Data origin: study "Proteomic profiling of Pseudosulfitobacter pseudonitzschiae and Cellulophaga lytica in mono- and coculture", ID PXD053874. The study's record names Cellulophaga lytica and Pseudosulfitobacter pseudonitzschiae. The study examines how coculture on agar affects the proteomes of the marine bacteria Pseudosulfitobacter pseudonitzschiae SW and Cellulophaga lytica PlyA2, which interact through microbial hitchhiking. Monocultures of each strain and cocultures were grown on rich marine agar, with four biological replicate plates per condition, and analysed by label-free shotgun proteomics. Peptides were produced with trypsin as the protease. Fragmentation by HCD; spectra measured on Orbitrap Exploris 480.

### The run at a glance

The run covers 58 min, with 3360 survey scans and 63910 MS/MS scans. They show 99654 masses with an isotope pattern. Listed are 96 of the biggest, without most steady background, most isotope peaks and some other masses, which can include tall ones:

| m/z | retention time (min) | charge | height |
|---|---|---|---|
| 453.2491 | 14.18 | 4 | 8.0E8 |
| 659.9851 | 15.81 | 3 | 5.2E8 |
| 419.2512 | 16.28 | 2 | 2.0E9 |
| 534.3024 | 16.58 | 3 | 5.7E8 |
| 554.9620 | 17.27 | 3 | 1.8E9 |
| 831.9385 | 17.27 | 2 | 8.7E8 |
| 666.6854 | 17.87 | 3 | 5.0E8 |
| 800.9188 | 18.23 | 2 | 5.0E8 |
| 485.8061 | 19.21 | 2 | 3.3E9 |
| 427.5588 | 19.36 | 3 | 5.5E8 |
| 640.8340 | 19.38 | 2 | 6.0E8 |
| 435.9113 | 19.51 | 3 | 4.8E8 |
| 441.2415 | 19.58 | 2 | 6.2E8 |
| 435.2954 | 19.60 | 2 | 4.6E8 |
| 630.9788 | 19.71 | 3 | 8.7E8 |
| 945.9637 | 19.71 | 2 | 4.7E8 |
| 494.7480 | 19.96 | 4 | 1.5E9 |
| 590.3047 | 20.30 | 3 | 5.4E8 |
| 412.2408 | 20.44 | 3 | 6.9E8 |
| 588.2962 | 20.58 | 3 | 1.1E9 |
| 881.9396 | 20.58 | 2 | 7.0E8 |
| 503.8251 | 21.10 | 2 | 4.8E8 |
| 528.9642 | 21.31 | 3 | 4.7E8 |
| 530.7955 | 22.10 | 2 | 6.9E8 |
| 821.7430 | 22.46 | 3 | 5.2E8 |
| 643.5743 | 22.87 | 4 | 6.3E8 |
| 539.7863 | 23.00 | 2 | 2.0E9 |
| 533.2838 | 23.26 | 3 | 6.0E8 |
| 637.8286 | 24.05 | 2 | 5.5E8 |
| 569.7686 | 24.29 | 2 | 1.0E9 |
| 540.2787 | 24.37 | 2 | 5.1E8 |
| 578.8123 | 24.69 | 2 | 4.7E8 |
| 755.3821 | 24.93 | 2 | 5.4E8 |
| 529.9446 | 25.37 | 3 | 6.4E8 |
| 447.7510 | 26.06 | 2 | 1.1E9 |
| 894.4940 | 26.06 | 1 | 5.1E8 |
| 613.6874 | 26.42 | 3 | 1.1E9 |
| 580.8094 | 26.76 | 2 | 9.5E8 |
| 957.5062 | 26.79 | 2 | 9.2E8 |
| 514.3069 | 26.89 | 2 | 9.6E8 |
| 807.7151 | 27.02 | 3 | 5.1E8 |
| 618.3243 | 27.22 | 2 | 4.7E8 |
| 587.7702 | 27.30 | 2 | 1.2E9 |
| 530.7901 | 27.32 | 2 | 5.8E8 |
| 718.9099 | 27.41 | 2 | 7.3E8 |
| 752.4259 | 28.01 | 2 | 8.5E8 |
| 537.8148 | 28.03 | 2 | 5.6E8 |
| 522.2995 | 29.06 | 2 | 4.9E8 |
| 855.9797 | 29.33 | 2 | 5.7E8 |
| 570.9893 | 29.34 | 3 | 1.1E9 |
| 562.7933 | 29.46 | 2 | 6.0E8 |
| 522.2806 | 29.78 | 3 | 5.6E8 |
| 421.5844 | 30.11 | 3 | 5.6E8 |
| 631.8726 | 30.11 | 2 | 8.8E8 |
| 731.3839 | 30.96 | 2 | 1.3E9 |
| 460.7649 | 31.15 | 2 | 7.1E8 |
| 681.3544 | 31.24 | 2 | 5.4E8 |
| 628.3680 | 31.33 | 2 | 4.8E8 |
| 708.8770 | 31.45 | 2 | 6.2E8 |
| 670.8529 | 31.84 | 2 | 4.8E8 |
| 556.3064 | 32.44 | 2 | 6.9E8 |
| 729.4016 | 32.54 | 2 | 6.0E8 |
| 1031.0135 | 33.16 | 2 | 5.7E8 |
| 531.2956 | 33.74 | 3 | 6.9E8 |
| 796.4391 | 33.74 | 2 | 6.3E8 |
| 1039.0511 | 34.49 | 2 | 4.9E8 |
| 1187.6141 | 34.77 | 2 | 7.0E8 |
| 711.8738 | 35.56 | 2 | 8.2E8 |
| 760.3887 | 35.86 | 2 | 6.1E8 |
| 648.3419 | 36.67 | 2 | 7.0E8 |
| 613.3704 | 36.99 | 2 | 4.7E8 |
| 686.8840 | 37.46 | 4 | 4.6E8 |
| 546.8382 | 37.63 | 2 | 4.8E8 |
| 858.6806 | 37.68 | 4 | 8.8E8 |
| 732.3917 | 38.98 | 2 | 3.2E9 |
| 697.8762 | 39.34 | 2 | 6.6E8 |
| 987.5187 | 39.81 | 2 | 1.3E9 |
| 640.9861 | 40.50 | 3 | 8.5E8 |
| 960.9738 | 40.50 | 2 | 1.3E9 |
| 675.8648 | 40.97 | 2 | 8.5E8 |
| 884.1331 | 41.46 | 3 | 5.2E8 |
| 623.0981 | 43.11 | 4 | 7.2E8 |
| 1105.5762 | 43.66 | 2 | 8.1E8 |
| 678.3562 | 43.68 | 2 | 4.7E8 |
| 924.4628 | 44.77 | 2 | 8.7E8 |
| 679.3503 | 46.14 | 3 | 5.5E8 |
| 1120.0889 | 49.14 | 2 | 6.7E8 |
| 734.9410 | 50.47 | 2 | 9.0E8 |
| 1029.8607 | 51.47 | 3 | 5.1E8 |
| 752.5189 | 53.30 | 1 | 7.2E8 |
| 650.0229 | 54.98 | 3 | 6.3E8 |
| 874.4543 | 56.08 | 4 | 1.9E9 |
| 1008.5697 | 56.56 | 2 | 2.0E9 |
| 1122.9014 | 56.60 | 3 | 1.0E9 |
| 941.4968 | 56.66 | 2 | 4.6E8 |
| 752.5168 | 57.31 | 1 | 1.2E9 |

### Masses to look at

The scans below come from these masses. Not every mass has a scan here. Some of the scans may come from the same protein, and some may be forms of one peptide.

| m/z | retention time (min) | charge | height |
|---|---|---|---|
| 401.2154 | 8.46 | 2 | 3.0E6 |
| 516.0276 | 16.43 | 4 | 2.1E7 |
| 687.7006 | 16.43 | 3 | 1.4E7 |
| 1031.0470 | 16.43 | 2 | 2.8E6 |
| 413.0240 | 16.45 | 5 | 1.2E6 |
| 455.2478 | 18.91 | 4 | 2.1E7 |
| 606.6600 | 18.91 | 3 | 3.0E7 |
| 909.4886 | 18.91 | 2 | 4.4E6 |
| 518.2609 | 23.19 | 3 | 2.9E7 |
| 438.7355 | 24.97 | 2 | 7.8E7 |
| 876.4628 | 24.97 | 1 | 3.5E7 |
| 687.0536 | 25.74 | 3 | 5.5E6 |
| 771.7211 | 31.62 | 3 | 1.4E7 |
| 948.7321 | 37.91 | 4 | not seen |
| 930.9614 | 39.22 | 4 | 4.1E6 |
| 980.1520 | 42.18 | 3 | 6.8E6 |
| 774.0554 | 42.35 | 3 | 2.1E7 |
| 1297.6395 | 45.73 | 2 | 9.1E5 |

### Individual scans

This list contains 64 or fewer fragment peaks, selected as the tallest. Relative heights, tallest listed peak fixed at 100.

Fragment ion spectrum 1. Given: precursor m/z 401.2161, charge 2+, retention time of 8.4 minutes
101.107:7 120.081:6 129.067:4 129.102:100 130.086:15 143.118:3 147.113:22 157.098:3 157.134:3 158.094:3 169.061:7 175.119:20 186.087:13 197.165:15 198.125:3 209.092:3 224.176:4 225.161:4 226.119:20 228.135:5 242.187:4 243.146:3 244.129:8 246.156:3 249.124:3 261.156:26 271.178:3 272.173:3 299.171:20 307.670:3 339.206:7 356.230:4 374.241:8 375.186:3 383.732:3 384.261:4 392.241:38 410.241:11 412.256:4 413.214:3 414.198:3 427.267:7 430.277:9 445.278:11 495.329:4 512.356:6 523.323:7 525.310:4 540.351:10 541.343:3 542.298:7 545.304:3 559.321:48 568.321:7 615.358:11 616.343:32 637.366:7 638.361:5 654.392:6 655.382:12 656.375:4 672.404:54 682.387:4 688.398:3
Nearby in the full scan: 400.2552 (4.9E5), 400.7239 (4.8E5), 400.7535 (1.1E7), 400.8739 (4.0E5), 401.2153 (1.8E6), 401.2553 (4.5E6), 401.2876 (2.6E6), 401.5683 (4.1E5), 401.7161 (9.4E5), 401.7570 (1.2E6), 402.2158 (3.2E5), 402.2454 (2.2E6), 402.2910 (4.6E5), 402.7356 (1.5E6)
Fragment assignments:
y5: 559.321
y6: 616.343
y1: 175.119
b2: 186.087
y4: 430.277
y5-NH3: 542.298
b2-NH3: 169.061
y2: 246.156
a2: 158.094
Candidate: GQGEAIAR
Conf.: 0.99
Also possible: -
From: Acetyl-coenzyme A carboxylase carboxyl transferase subunit alpha (accA, F0RH11)
Likely also present: KLNALNK/2 at m/z 400.75, with y1 147.113, b2 242.187, y2 261.156, b3 356.230, y3 374.241, b4 427.267, y4 445.278, b5 540.351, b6 654.392, y6 672.404

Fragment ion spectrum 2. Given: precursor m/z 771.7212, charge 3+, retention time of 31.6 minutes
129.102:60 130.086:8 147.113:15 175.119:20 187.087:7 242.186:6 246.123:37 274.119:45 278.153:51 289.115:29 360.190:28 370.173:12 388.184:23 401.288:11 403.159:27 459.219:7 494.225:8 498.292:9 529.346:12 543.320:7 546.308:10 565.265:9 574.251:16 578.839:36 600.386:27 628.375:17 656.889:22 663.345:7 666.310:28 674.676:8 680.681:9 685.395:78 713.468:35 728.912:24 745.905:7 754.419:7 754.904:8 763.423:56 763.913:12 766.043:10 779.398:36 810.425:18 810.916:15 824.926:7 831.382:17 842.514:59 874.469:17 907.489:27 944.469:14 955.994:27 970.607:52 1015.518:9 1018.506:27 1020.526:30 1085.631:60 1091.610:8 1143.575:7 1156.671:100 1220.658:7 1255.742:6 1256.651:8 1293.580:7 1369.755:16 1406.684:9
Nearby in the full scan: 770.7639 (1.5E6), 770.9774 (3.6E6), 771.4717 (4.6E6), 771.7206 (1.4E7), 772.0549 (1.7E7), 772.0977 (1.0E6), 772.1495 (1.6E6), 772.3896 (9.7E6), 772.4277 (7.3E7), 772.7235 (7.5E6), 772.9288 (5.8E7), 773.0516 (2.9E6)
Fragment assignments:
y1-H2O: 129.102
y2: 278.153
b2: 274.119
a2: 246.123
y7: 779.398
y18 2+: 1020.526
y6: 666.310
y8: 907.489
b3: 403.159
b18 2+: 1018.506
y17 2+: 955.994
y15 2+: 810.425
y16 2+: 874.469
y1: 147.113
y10 2+: 546.308
prec-NH3 3+: 766.043
b12: 1406.684
y18 3+: 680.681
y5: 565.265
y1-NH3: 130.086
y10: 1091.610
y4: 494.225
b11: 1293.580
y11: 1220.658
y14 2+: 745.905
Candidate: SWEYKEQAAEALKLTATDMK
Conf.: 0.99
Also possible: -
From: Acetyl-coenzyme A carboxylase carboxyl transferase subunit alpha (accA, F0RH11)
Likely also present: SSGGVADKELAQLLR/2 at m/z 772.43, with y1 175.119, b4 289.115, b5 388.184, y3 401.288, b6 459.219, y4 529.346, b7 574.251, y5 600.386, y6 713.468, b9 831.382, y7 842.514, b10 944.469, y8 970.607, y9 1085.631, y10 1156.671, y11 1255.742, b13 1256.651

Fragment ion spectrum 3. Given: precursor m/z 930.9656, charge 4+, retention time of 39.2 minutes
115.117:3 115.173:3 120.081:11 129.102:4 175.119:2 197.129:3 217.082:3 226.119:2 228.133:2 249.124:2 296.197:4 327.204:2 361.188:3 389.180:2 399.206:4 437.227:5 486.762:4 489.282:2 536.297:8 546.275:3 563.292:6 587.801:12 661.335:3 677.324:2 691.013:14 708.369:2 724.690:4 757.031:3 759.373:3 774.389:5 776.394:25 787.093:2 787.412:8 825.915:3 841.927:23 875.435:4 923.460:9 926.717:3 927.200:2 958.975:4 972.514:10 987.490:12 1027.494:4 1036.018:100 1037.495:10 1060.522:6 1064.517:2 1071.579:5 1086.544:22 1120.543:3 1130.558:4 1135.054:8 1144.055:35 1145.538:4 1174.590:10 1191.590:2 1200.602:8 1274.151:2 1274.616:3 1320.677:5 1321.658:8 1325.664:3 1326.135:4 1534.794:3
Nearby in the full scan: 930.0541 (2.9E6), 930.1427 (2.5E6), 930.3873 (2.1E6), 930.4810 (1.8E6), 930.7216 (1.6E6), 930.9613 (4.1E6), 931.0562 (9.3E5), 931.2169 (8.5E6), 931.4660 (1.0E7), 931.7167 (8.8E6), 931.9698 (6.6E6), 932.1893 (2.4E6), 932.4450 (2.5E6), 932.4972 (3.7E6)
Fragment assignments:
y20 2+: 1036.018
y22 2+: 1144.055
b7: 776.394
y16 2+: 841.927
y20 3+: 691.013
b11 2+: 587.801
y19 2+: 987.490
imm(F): 120.081
b11: 1174.590
b9: 972.514
y17 2+: 923.460
b12: 1321.658
y22-H2O 2+: 1135.054
b10 2+: 536.297
y23 2+: 1200.602
b10: 1071.579
b8 2+: 437.227
b9 2+: 486.762
y21 3+: 724.690
y18 2+: 958.975
y20-NH3 2+: 1027.494
int VPV: 296.197
int PVVC: 399.206
int FNV: 361.188
int PVVCF: 546.275
b15 2+: 825.915
b7-NH3: 759.373
int DT: 217.082
int VP: 197.129
b12 2+: 661.335
prec-NH3 4+: 926.717
int PGAY: 389.180
y23-H2O 2+: 1191.590
int PGA: 226.119
y1: 175.119
b6: 677.324
int KFNV: 489.282
Candidate: SAEKFNVPVVCFIDTPGAYPGIEAEERGQGEAIAR
Conf.: 0.90
Also possible: -
From: Acetyl-coenzyme A carboxylase carboxyl transferase subunit alpha (accA, F0RH11)

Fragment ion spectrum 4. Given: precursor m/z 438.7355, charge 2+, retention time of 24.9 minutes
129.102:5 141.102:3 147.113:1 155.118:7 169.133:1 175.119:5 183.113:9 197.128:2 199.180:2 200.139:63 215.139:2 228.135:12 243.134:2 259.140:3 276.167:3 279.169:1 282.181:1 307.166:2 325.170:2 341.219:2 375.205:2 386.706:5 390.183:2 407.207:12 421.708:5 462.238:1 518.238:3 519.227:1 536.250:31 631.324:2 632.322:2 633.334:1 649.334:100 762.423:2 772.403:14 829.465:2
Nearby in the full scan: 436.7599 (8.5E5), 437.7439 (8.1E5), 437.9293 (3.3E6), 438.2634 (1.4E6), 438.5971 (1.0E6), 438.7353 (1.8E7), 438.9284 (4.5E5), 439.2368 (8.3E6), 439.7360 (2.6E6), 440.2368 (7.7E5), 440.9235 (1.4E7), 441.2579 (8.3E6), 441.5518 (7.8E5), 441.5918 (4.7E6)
Fragment assignments:
y5: 649.334
a2: 200.139
y4: 536.250
b2: 228.135
y3: 407.207
y1: 175.119
y4-H2O: 518.238
y2-NH3: 259.140
y2: 276.167
b3: 341.219
int LE: 243.134
int LE-CO: 215.139
y5-H2O: 631.324
y3-NH3: 390.183
y6: 762.423
y5 2+: 325.170
y4-NH3: 519.227
Candidate: NILEMTR
Conf.: 0.99
Also possible: -
From: Acetyl-coenzyme A carboxylase carboxyl transferase subunit alpha (accA, F0RH11)

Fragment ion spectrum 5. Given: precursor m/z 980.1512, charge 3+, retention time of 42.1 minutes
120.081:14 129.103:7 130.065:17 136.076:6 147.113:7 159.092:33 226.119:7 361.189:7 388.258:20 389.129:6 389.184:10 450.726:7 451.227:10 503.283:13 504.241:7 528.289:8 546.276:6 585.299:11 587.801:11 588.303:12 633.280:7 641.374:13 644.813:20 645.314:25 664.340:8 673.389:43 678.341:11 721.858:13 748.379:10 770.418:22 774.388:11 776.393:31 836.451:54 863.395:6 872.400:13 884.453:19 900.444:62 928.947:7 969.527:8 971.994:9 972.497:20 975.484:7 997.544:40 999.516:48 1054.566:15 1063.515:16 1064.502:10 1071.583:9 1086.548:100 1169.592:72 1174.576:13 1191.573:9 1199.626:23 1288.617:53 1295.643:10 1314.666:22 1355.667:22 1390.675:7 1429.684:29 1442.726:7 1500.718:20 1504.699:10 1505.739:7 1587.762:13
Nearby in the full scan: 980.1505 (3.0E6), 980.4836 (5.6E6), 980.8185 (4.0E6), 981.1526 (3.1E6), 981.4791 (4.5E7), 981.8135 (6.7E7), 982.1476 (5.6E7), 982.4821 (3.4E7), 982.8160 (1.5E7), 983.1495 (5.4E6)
Relative to scan 3, the neutral mass is about 782.40 Da lighter. Shared peaks include scan 3's b7, b10, b11 and b11 2+. Moved by the same mass, divided by the ion's charge: scan 3's y16 2+ to 450.726 (y8 2+ here), y20 2+ to 644.813 (y12 2+ here).
Fragment assignments:
y8: 900.444
y12: 1288.617
b7: 776.393
y12 2+ 13C: 645.314
y12 2+: 644.813
y9: 1063.515
b10-NH3: 1054.566
imm(F): 120.081
b11: 1174.576
b11 2+ 13C: 588.303
b11 2+: 587.801
int PGAY: 389.184
y14: 1504.699
y11: 1191.573
b10: 1071.583
y5: 633.280
y8 2+: 450.726
y25 2+: 1390.675
y4: 504.241
int PGA: 226.119
int FNV: 361.189
imm(Y): 136.076
int PVVCF: 546.276
Candidate: SAEKFNVPVVCFIDTPGAYPGIEAEER
Conf.: 0.90
Also possible: -
From: Acetyl-coenzyme A carboxylase carboxyl transferase subunit alpha (accA, F0RH11)

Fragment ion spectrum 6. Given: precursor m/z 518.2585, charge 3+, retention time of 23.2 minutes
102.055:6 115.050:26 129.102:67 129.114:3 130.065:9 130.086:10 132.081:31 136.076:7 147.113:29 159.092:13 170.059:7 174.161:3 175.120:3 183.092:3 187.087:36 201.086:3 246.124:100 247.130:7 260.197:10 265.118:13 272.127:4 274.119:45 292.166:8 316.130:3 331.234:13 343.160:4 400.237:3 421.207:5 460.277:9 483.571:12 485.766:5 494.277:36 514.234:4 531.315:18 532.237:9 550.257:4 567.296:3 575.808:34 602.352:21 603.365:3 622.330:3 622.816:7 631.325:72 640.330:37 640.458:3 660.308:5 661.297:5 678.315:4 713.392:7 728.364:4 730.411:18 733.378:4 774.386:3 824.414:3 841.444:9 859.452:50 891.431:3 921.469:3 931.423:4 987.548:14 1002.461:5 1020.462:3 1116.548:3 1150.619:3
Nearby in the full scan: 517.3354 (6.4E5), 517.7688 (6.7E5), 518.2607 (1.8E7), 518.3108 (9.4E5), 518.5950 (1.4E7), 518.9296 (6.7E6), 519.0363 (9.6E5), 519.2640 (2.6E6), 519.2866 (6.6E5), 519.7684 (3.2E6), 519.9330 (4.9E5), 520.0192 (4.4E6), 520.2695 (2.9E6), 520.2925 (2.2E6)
Relative to scan 2, this peptide measures about 760.39 Da lighter. The peaks in common include scan 2's b2 and y1. Shifted by that mass, divided by the ion's charge: that scan's y11 to 460.277 (y4 here), y16 2+ to 494.277 (y9 2+ here), y17 2+ to 575.808 (y10 2+ here), y18 2+ to 640.330 (y11 2+ here).
Fragment assignments:
a2: 246.124
y11-H2O 2+: 631.325
y1-H2O: 129.102
y8: 859.452
b2: 274.119
y11 2+: 640.330
y9 2+: 494.277
y10 2+: 575.808
y1: 147.113
y6: 602.352
y5: 531.315
y7: 730.411
y9: 987.548
y3: 331.234
imm(W): 159.092
y1-NH3: 130.086
y2: 260.197
y8-H2O: 841.444
y4: 460.277
int YK: 292.166
imm(Y): 136.076
imm(E): 102.055
y9-NH3 2+: 485.766
int EYK: 421.207
y12 2+: 733.378
int AAE: 272.127
int AAEA: 343.160
int WE: 316.130
y10: 1150.619
y10-NH3 2+: 567.296
int AE: 201.086
Candidate: SWEYKEQAAEALK
Conf.: 0.99
Also possible: -
From: Acetyl-coenzyme A carboxylase carboxyl transferase subunit alpha (accA, F0RH11)

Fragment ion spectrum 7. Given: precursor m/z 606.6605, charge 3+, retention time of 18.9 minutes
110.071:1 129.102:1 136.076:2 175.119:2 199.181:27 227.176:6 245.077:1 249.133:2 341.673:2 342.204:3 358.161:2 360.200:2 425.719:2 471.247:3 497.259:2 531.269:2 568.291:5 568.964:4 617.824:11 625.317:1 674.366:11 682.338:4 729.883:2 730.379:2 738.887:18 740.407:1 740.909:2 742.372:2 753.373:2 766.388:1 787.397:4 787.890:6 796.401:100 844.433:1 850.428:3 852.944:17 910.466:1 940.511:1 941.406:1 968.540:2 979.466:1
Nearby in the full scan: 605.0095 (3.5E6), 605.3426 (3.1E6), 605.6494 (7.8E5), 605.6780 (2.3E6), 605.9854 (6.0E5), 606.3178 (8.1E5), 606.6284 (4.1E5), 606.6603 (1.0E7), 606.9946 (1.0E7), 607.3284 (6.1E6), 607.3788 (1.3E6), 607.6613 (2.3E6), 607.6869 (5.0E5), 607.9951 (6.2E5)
Fragment assignments:
y15 2+: 796.401
a2: 199.181
y14 2+: 738.887
y16 2+: 852.944
y13 2+: 674.366
y12 2+: 617.824
y15-NH3 2+: 787.890
b2: 227.176
y5: 568.291
y7: 682.338
y16 3+: 568.964
y15-H2O 2+: 787.397
y9: 850.428
b3: 342.204
b4: 471.247
y15 3+: 531.269
y9 2+: 425.719
y4: 497.259
y14-NH3 2+: 730.379
b14 2+: 729.883
int IDE: 358.161
b8: 968.540
y8: 753.373
y4 2+: 249.133
y3: 360.200
y7 2+: 341.673
y1: 175.119
imm(H): 110.071
int DE: 245.077
y10: 979.466
y16-NH3 2+: 844.433
y6: 625.317
Candidate: LIDEIVREPAGGAHANR
Conf.: 0.99
Also possible: -
From: Acetyl-coenzyme A carboxylase carboxyl transferase subunit alpha (accA, F0RH11)

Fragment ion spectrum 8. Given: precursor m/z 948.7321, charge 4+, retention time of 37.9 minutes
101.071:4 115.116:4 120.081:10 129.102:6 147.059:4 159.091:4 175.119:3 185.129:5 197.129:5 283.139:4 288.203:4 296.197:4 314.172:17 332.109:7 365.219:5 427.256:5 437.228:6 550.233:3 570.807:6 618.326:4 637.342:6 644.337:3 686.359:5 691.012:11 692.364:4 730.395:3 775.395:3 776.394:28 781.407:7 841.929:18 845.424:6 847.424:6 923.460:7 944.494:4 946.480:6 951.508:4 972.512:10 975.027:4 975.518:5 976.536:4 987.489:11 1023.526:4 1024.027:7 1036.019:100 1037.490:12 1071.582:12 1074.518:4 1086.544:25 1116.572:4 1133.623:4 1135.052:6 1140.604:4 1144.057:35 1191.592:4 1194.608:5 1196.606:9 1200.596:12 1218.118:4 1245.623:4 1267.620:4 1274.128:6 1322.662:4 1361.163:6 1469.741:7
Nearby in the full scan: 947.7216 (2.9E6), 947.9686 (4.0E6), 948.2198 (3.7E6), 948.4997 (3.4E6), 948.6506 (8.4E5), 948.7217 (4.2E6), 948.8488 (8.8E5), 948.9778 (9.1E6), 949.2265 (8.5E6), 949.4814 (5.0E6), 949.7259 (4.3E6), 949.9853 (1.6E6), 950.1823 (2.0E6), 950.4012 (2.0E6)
Relative to scan 3, the neutral mass is about 71.07 Da heavier. Shared peaks include scan 3's y1, y16 2+, y17 2+, y19 2+, y20 2+, y20 3+, y22 2+ and y23 2+.
Fragment assignments:
y20 2+: 1036.019
y22 2+: 1144.057
b7: 776.394
y16 2+: 841.929
int IEA: 314.172
b10: 1071.582
y23 2+: 1200.596
y19 2+: 987.489
y20 3+: 691.012
b9: 972.512
imm(F): 120.081
y17 2+: 923.460
y22-H2O 2+: 1135.052
y24 2+: 1274.128
b8 2+: 437.228
y25 2+: 1361.163
int AI: 185.129
int VP: 197.129
b11: 1245.623
int VPV: 296.197
imm(Q): 101.071
y23-H2O 2+: 1191.592
int PVVC[+71.0371]FI: 730.395
y1: 175.119
int C[+71.0371]FID: 550.233
Candidate: SAEKFNVPVVC[+71.0371]FIDTPGAYPGIEAEERGQGEAIAR
Conf.: 0.90
Also possible: -
From: Acetyl-coenzyme A carboxylase carboxyl transferase subunit alpha (accA, F0RH11)

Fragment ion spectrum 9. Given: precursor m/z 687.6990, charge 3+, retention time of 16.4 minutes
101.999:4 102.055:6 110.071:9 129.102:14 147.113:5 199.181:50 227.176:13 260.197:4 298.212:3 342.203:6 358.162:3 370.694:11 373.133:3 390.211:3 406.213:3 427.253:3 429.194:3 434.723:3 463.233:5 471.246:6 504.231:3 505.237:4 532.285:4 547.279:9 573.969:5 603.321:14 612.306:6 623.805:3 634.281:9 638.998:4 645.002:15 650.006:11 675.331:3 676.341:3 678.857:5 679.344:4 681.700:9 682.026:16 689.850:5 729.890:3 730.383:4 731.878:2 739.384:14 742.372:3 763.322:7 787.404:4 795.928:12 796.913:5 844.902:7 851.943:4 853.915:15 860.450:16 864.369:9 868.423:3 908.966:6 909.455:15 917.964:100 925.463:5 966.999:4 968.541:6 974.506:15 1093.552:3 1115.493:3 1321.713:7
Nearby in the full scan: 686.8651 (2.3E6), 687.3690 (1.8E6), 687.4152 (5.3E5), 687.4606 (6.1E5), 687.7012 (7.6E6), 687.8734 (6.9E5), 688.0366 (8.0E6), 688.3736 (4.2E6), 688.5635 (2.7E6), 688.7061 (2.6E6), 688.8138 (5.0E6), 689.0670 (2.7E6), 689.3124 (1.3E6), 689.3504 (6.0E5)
Against scan 7, the neutral mass is about 243.12 Da heavier. Recurring here: that scan's b2, b3, b4, b8 and b14 2+. Shifted by that mass, divided by the ion's charge: that scan's y3 to 603.321 (y5 here), y4 2+ to 370.694 (y6 2+ here), y7 to 925.463 (y9 here), y7 2+ to 463.233 (y9 2+ here), y9 to 1093.552 (y11 here).
Fragment assignments:
y17 2+: 917.964
a2: 199.181
prec-NH3 3+: 682.026
y16 2+: 860.450
y17-NH3 2+: 909.455
y18 2+: 974.506
y1-H2O: 129.102
y5: 603.321
y14 2+: 739.384
b2: 227.176
y15 2+: 795.928
y6 2+: 370.694
y18 3+: 650.006
prec-H2O 3+: 681.700
imm(H): 110.071
y11 2+: 547.279
b13: 1321.713
b4: 471.246
y17-H2O 2+: 908.966
b3: 342.203
y17 3+: 612.306
imm(E): 102.055
b8: 968.541
y13 2+: 689.850
y16 3+: 573.969
y1: 147.113
y9 2+: 463.233
y9: 925.463
y16-NH3 2+: 851.943
y4: 532.285
y14-H2O 2+: 730.383
b14 2+: 729.890
y11: 1093.552
y8 2+: 434.723
y7 2+: 406.213
int IDE: 358.162
Candidate: LIDEIVREPAGGAHANRDK
Conf.: 0.99
Also possible: -
From: Acetyl-coenzyme A carboxylase carboxyl transferase subunit alpha (accA, F0RH11)

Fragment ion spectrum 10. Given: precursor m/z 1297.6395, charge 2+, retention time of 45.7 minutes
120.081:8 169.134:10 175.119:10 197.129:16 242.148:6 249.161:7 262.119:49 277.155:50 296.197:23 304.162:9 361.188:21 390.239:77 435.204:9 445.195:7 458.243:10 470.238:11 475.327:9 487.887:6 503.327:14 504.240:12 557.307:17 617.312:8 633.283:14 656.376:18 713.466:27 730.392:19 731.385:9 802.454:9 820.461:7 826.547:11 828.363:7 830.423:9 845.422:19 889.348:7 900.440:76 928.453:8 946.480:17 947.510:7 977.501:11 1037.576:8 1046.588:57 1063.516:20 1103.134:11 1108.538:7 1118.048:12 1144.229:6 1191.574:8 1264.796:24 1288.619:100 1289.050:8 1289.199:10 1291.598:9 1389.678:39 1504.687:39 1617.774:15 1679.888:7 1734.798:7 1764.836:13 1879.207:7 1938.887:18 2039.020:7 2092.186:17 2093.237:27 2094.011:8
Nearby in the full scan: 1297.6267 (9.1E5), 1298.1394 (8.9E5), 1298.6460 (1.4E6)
Relative to scan 5, the neutral mass is about 344.17 Da lighter. Recurring here: scan 5's y4, y5, y8, y9, y11, y12 and y14. Moved by the same mass: that scan's b11 to 830.423 (b7 here).
Fragment assignments:
y12: 1288.619
y8: 900.440
b2: 262.119
y13: 1389.678
y14: 1504.687
int VPV: 296.197
b3: 361.188
y9: 1063.516
int PVVC[+71.0371]FI: 730.392
b6: 656.376
y17: 1938.887
b5: 557.307
int VP: 197.129
y15: 1617.774
y5: 633.283
y16: 1764.836
y4: 504.240
b8: 977.501
y1: 175.119
b4: 458.243
int VP-CO: 169.134
y2: 304.162
int C[+71.0371]FI: 435.204
b7: 830.423
int PVVC[+71.0371]F: 617.312
imm(F): 120.081
y11: 1191.574
y20-H2O 2+: 1108.538
Candidate: FNVPVVC[+71.0371]FIDTPGAYPGIEAEER
Conf.: 0.90
Also possible: -
From: Acetyl-coenzyme A carboxylase carboxyl transferase subunit alpha (accA, F0RH11)

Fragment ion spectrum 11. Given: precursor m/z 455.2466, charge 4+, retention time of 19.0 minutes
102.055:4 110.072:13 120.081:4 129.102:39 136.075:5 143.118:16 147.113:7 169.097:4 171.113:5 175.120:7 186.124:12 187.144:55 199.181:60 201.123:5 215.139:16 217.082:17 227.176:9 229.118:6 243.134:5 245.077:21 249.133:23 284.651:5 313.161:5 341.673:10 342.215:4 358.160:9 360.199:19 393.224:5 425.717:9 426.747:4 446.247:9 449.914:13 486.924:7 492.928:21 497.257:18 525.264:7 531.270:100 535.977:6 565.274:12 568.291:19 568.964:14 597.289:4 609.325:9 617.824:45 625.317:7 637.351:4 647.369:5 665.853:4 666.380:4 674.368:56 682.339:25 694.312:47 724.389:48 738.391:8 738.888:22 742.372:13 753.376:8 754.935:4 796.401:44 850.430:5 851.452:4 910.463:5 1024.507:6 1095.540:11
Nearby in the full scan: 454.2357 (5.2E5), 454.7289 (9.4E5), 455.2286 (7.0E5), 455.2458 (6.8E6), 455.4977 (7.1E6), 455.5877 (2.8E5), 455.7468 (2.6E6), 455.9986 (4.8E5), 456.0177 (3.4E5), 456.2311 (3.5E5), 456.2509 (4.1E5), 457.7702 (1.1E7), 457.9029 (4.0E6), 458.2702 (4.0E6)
Same neutral mass as scan 7, in a different charge state and at about the same time. Shared peaks include scan 7's y9, y9 2+, y12 2+, y13 2+, y14 2+, y15 2+, y15 3+ and y16 3+.
Fragment assignments:
y15 3+: 531.270
a2: 199.181
y13 2+: 674.368
y12 2+: 617.824
y15 2+: 796.401
y7: 682.339
y4 2+: 249.133
y14 2+: 738.888
y14 3+: 492.928
int DE: 245.077
y5: 568.291
y3: 360.199
y4: 497.257
int DE-CO: 217.082
int EI-CO: 215.139
y16 3+: 568.964
imm(H): 110.072
y13 3+: 449.914
y7 2+: 341.673
b2: 227.176
y9 2+: 425.717
int IDE: 358.160
y8: 753.376
y1: 175.120
b14 3+: 486.924
y6: 625.317
int ID: 229.118
y9: 850.430
y6 2+: 313.161
int EI: 243.134
int ID-CO: 201.123
y5 2+: 284.651
int PA: 169.097
imm(E): 102.055
y13-NH3 2+: 665.853
Candidate: LIDEIVREPAGGAHANR
Conf.: 0.99
Also possible: -
From: Acetyl-coenzyme A carboxylase carboxyl transferase subunit alpha (accA, F0RH11)

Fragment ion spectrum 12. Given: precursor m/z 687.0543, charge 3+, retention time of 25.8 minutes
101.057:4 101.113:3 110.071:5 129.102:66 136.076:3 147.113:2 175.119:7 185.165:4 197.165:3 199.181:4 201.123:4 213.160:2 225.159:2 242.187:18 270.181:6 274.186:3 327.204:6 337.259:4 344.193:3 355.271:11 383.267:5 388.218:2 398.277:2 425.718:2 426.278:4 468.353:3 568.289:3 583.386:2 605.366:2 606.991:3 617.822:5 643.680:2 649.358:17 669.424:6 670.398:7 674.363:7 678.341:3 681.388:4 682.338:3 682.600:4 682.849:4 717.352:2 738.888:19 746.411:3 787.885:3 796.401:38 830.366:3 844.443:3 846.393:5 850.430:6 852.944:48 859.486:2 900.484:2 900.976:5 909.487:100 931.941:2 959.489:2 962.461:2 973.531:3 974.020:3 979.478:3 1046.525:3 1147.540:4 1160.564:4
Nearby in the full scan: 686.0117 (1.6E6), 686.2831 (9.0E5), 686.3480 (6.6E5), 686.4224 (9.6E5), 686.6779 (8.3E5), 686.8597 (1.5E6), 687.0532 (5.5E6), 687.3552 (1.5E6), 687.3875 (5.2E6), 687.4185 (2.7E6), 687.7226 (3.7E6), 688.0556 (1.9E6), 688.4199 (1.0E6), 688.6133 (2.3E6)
Against scan 7, this peptide measures about 241.18 Da heavier. Shared peaks include that scan's y9, y9 2+, y10, y12 2+, y13 2+, y14 2+, y15 2+ and y16 2+. Shifted by that mass, divided by the ion's charge: scan 7's b2 to 468.353 (b4 here), b3 to 583.386 (b5 here), y16 3+ to 649.358 (y18 3+ here).
Fragment assignments:
y17 2+: 909.487
y16 2+: 852.944
y15 2+: 796.401
y14 2+: 738.888
b2: 242.187
y18 3+: 649.358
b3: 355.271
y1: 175.119
y13 2+: 674.363
y9: 850.430
y12 2+: 617.822
y17-NH3 2+: 900.976
imm(H): 110.071
int IV-CO: 185.165
b3-H2O: 337.259
y18 2+: 973.531
y5: 568.289
b4: 468.353
y15-NH3 2+: 787.885
y7: 682.338
y10: 979.478
y17-H2O 2+: 900.484
int IV: 213.160
b2-NH3: 225.159
b5: 583.386
b10 2+: 605.366
y9 2+: 425.718
Candidate: LKLIDEIVREPAGGAHANR
Conf.: 0.99
Also possible: -
From: Acetyl-coenzyme A carboxylase carboxyl transferase subunit alpha (accA, F0RH11)

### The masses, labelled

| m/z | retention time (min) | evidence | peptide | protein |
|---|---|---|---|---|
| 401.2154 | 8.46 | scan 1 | GQGEAIAR | accA |
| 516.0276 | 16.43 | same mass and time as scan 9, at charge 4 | LIDEIVREPAGGAHANRDK | accA |
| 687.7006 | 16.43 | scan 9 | LIDEIVREPAGGAHANRDK | accA |
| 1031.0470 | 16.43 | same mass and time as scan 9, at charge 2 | LIDEIVREPAGGAHANRDK | accA |
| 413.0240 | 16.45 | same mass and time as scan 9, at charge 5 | LIDEIVREPAGGAHANRDK | accA |
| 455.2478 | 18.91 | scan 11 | LIDEIVREPAGGAHANR | accA |
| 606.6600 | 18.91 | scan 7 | LIDEIVREPAGGAHANR | accA |
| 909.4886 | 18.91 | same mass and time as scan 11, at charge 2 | LIDEIVREPAGGAHANR | accA |
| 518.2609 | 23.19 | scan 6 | SWEYKEQAAEALK | accA |
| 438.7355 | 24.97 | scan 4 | NILEMTR | accA |
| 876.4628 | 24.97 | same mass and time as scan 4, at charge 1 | NILEMTR | accA |
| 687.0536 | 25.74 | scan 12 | LKLIDEIVREPAGGAHANR | accA |
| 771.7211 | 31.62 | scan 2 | SWEYKEQAAEALKLTATDMK | accA |
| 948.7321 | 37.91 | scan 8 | SAEKFNVPVVC[+71.0371]FIDTPGAYPGIEAEERGQGEAIAR | accA |
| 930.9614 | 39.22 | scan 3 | SAEKFNVPVVCFIDTPGAYPGIEAEERGQGEAIAR | accA |
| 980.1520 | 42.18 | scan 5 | SAEKFNVPVVCFIDTPGAYPGIEAEER | accA |
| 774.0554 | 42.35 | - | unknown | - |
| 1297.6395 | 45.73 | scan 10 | FNVPVVC[+71.0371]FIDTPGAYPGIEAEER | accA |

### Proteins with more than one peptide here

- Scans 1, 2, 3, 4, 5, 6, 7, 8, 9, 10, 11 and 12: 10 peptides of Acetyl-coenzyme A carboxylase carboxyl transferase subunit alpha (accA, F0RH11). These scans cover residues 145-186, 236-255 and 257-277 of its 317 residues.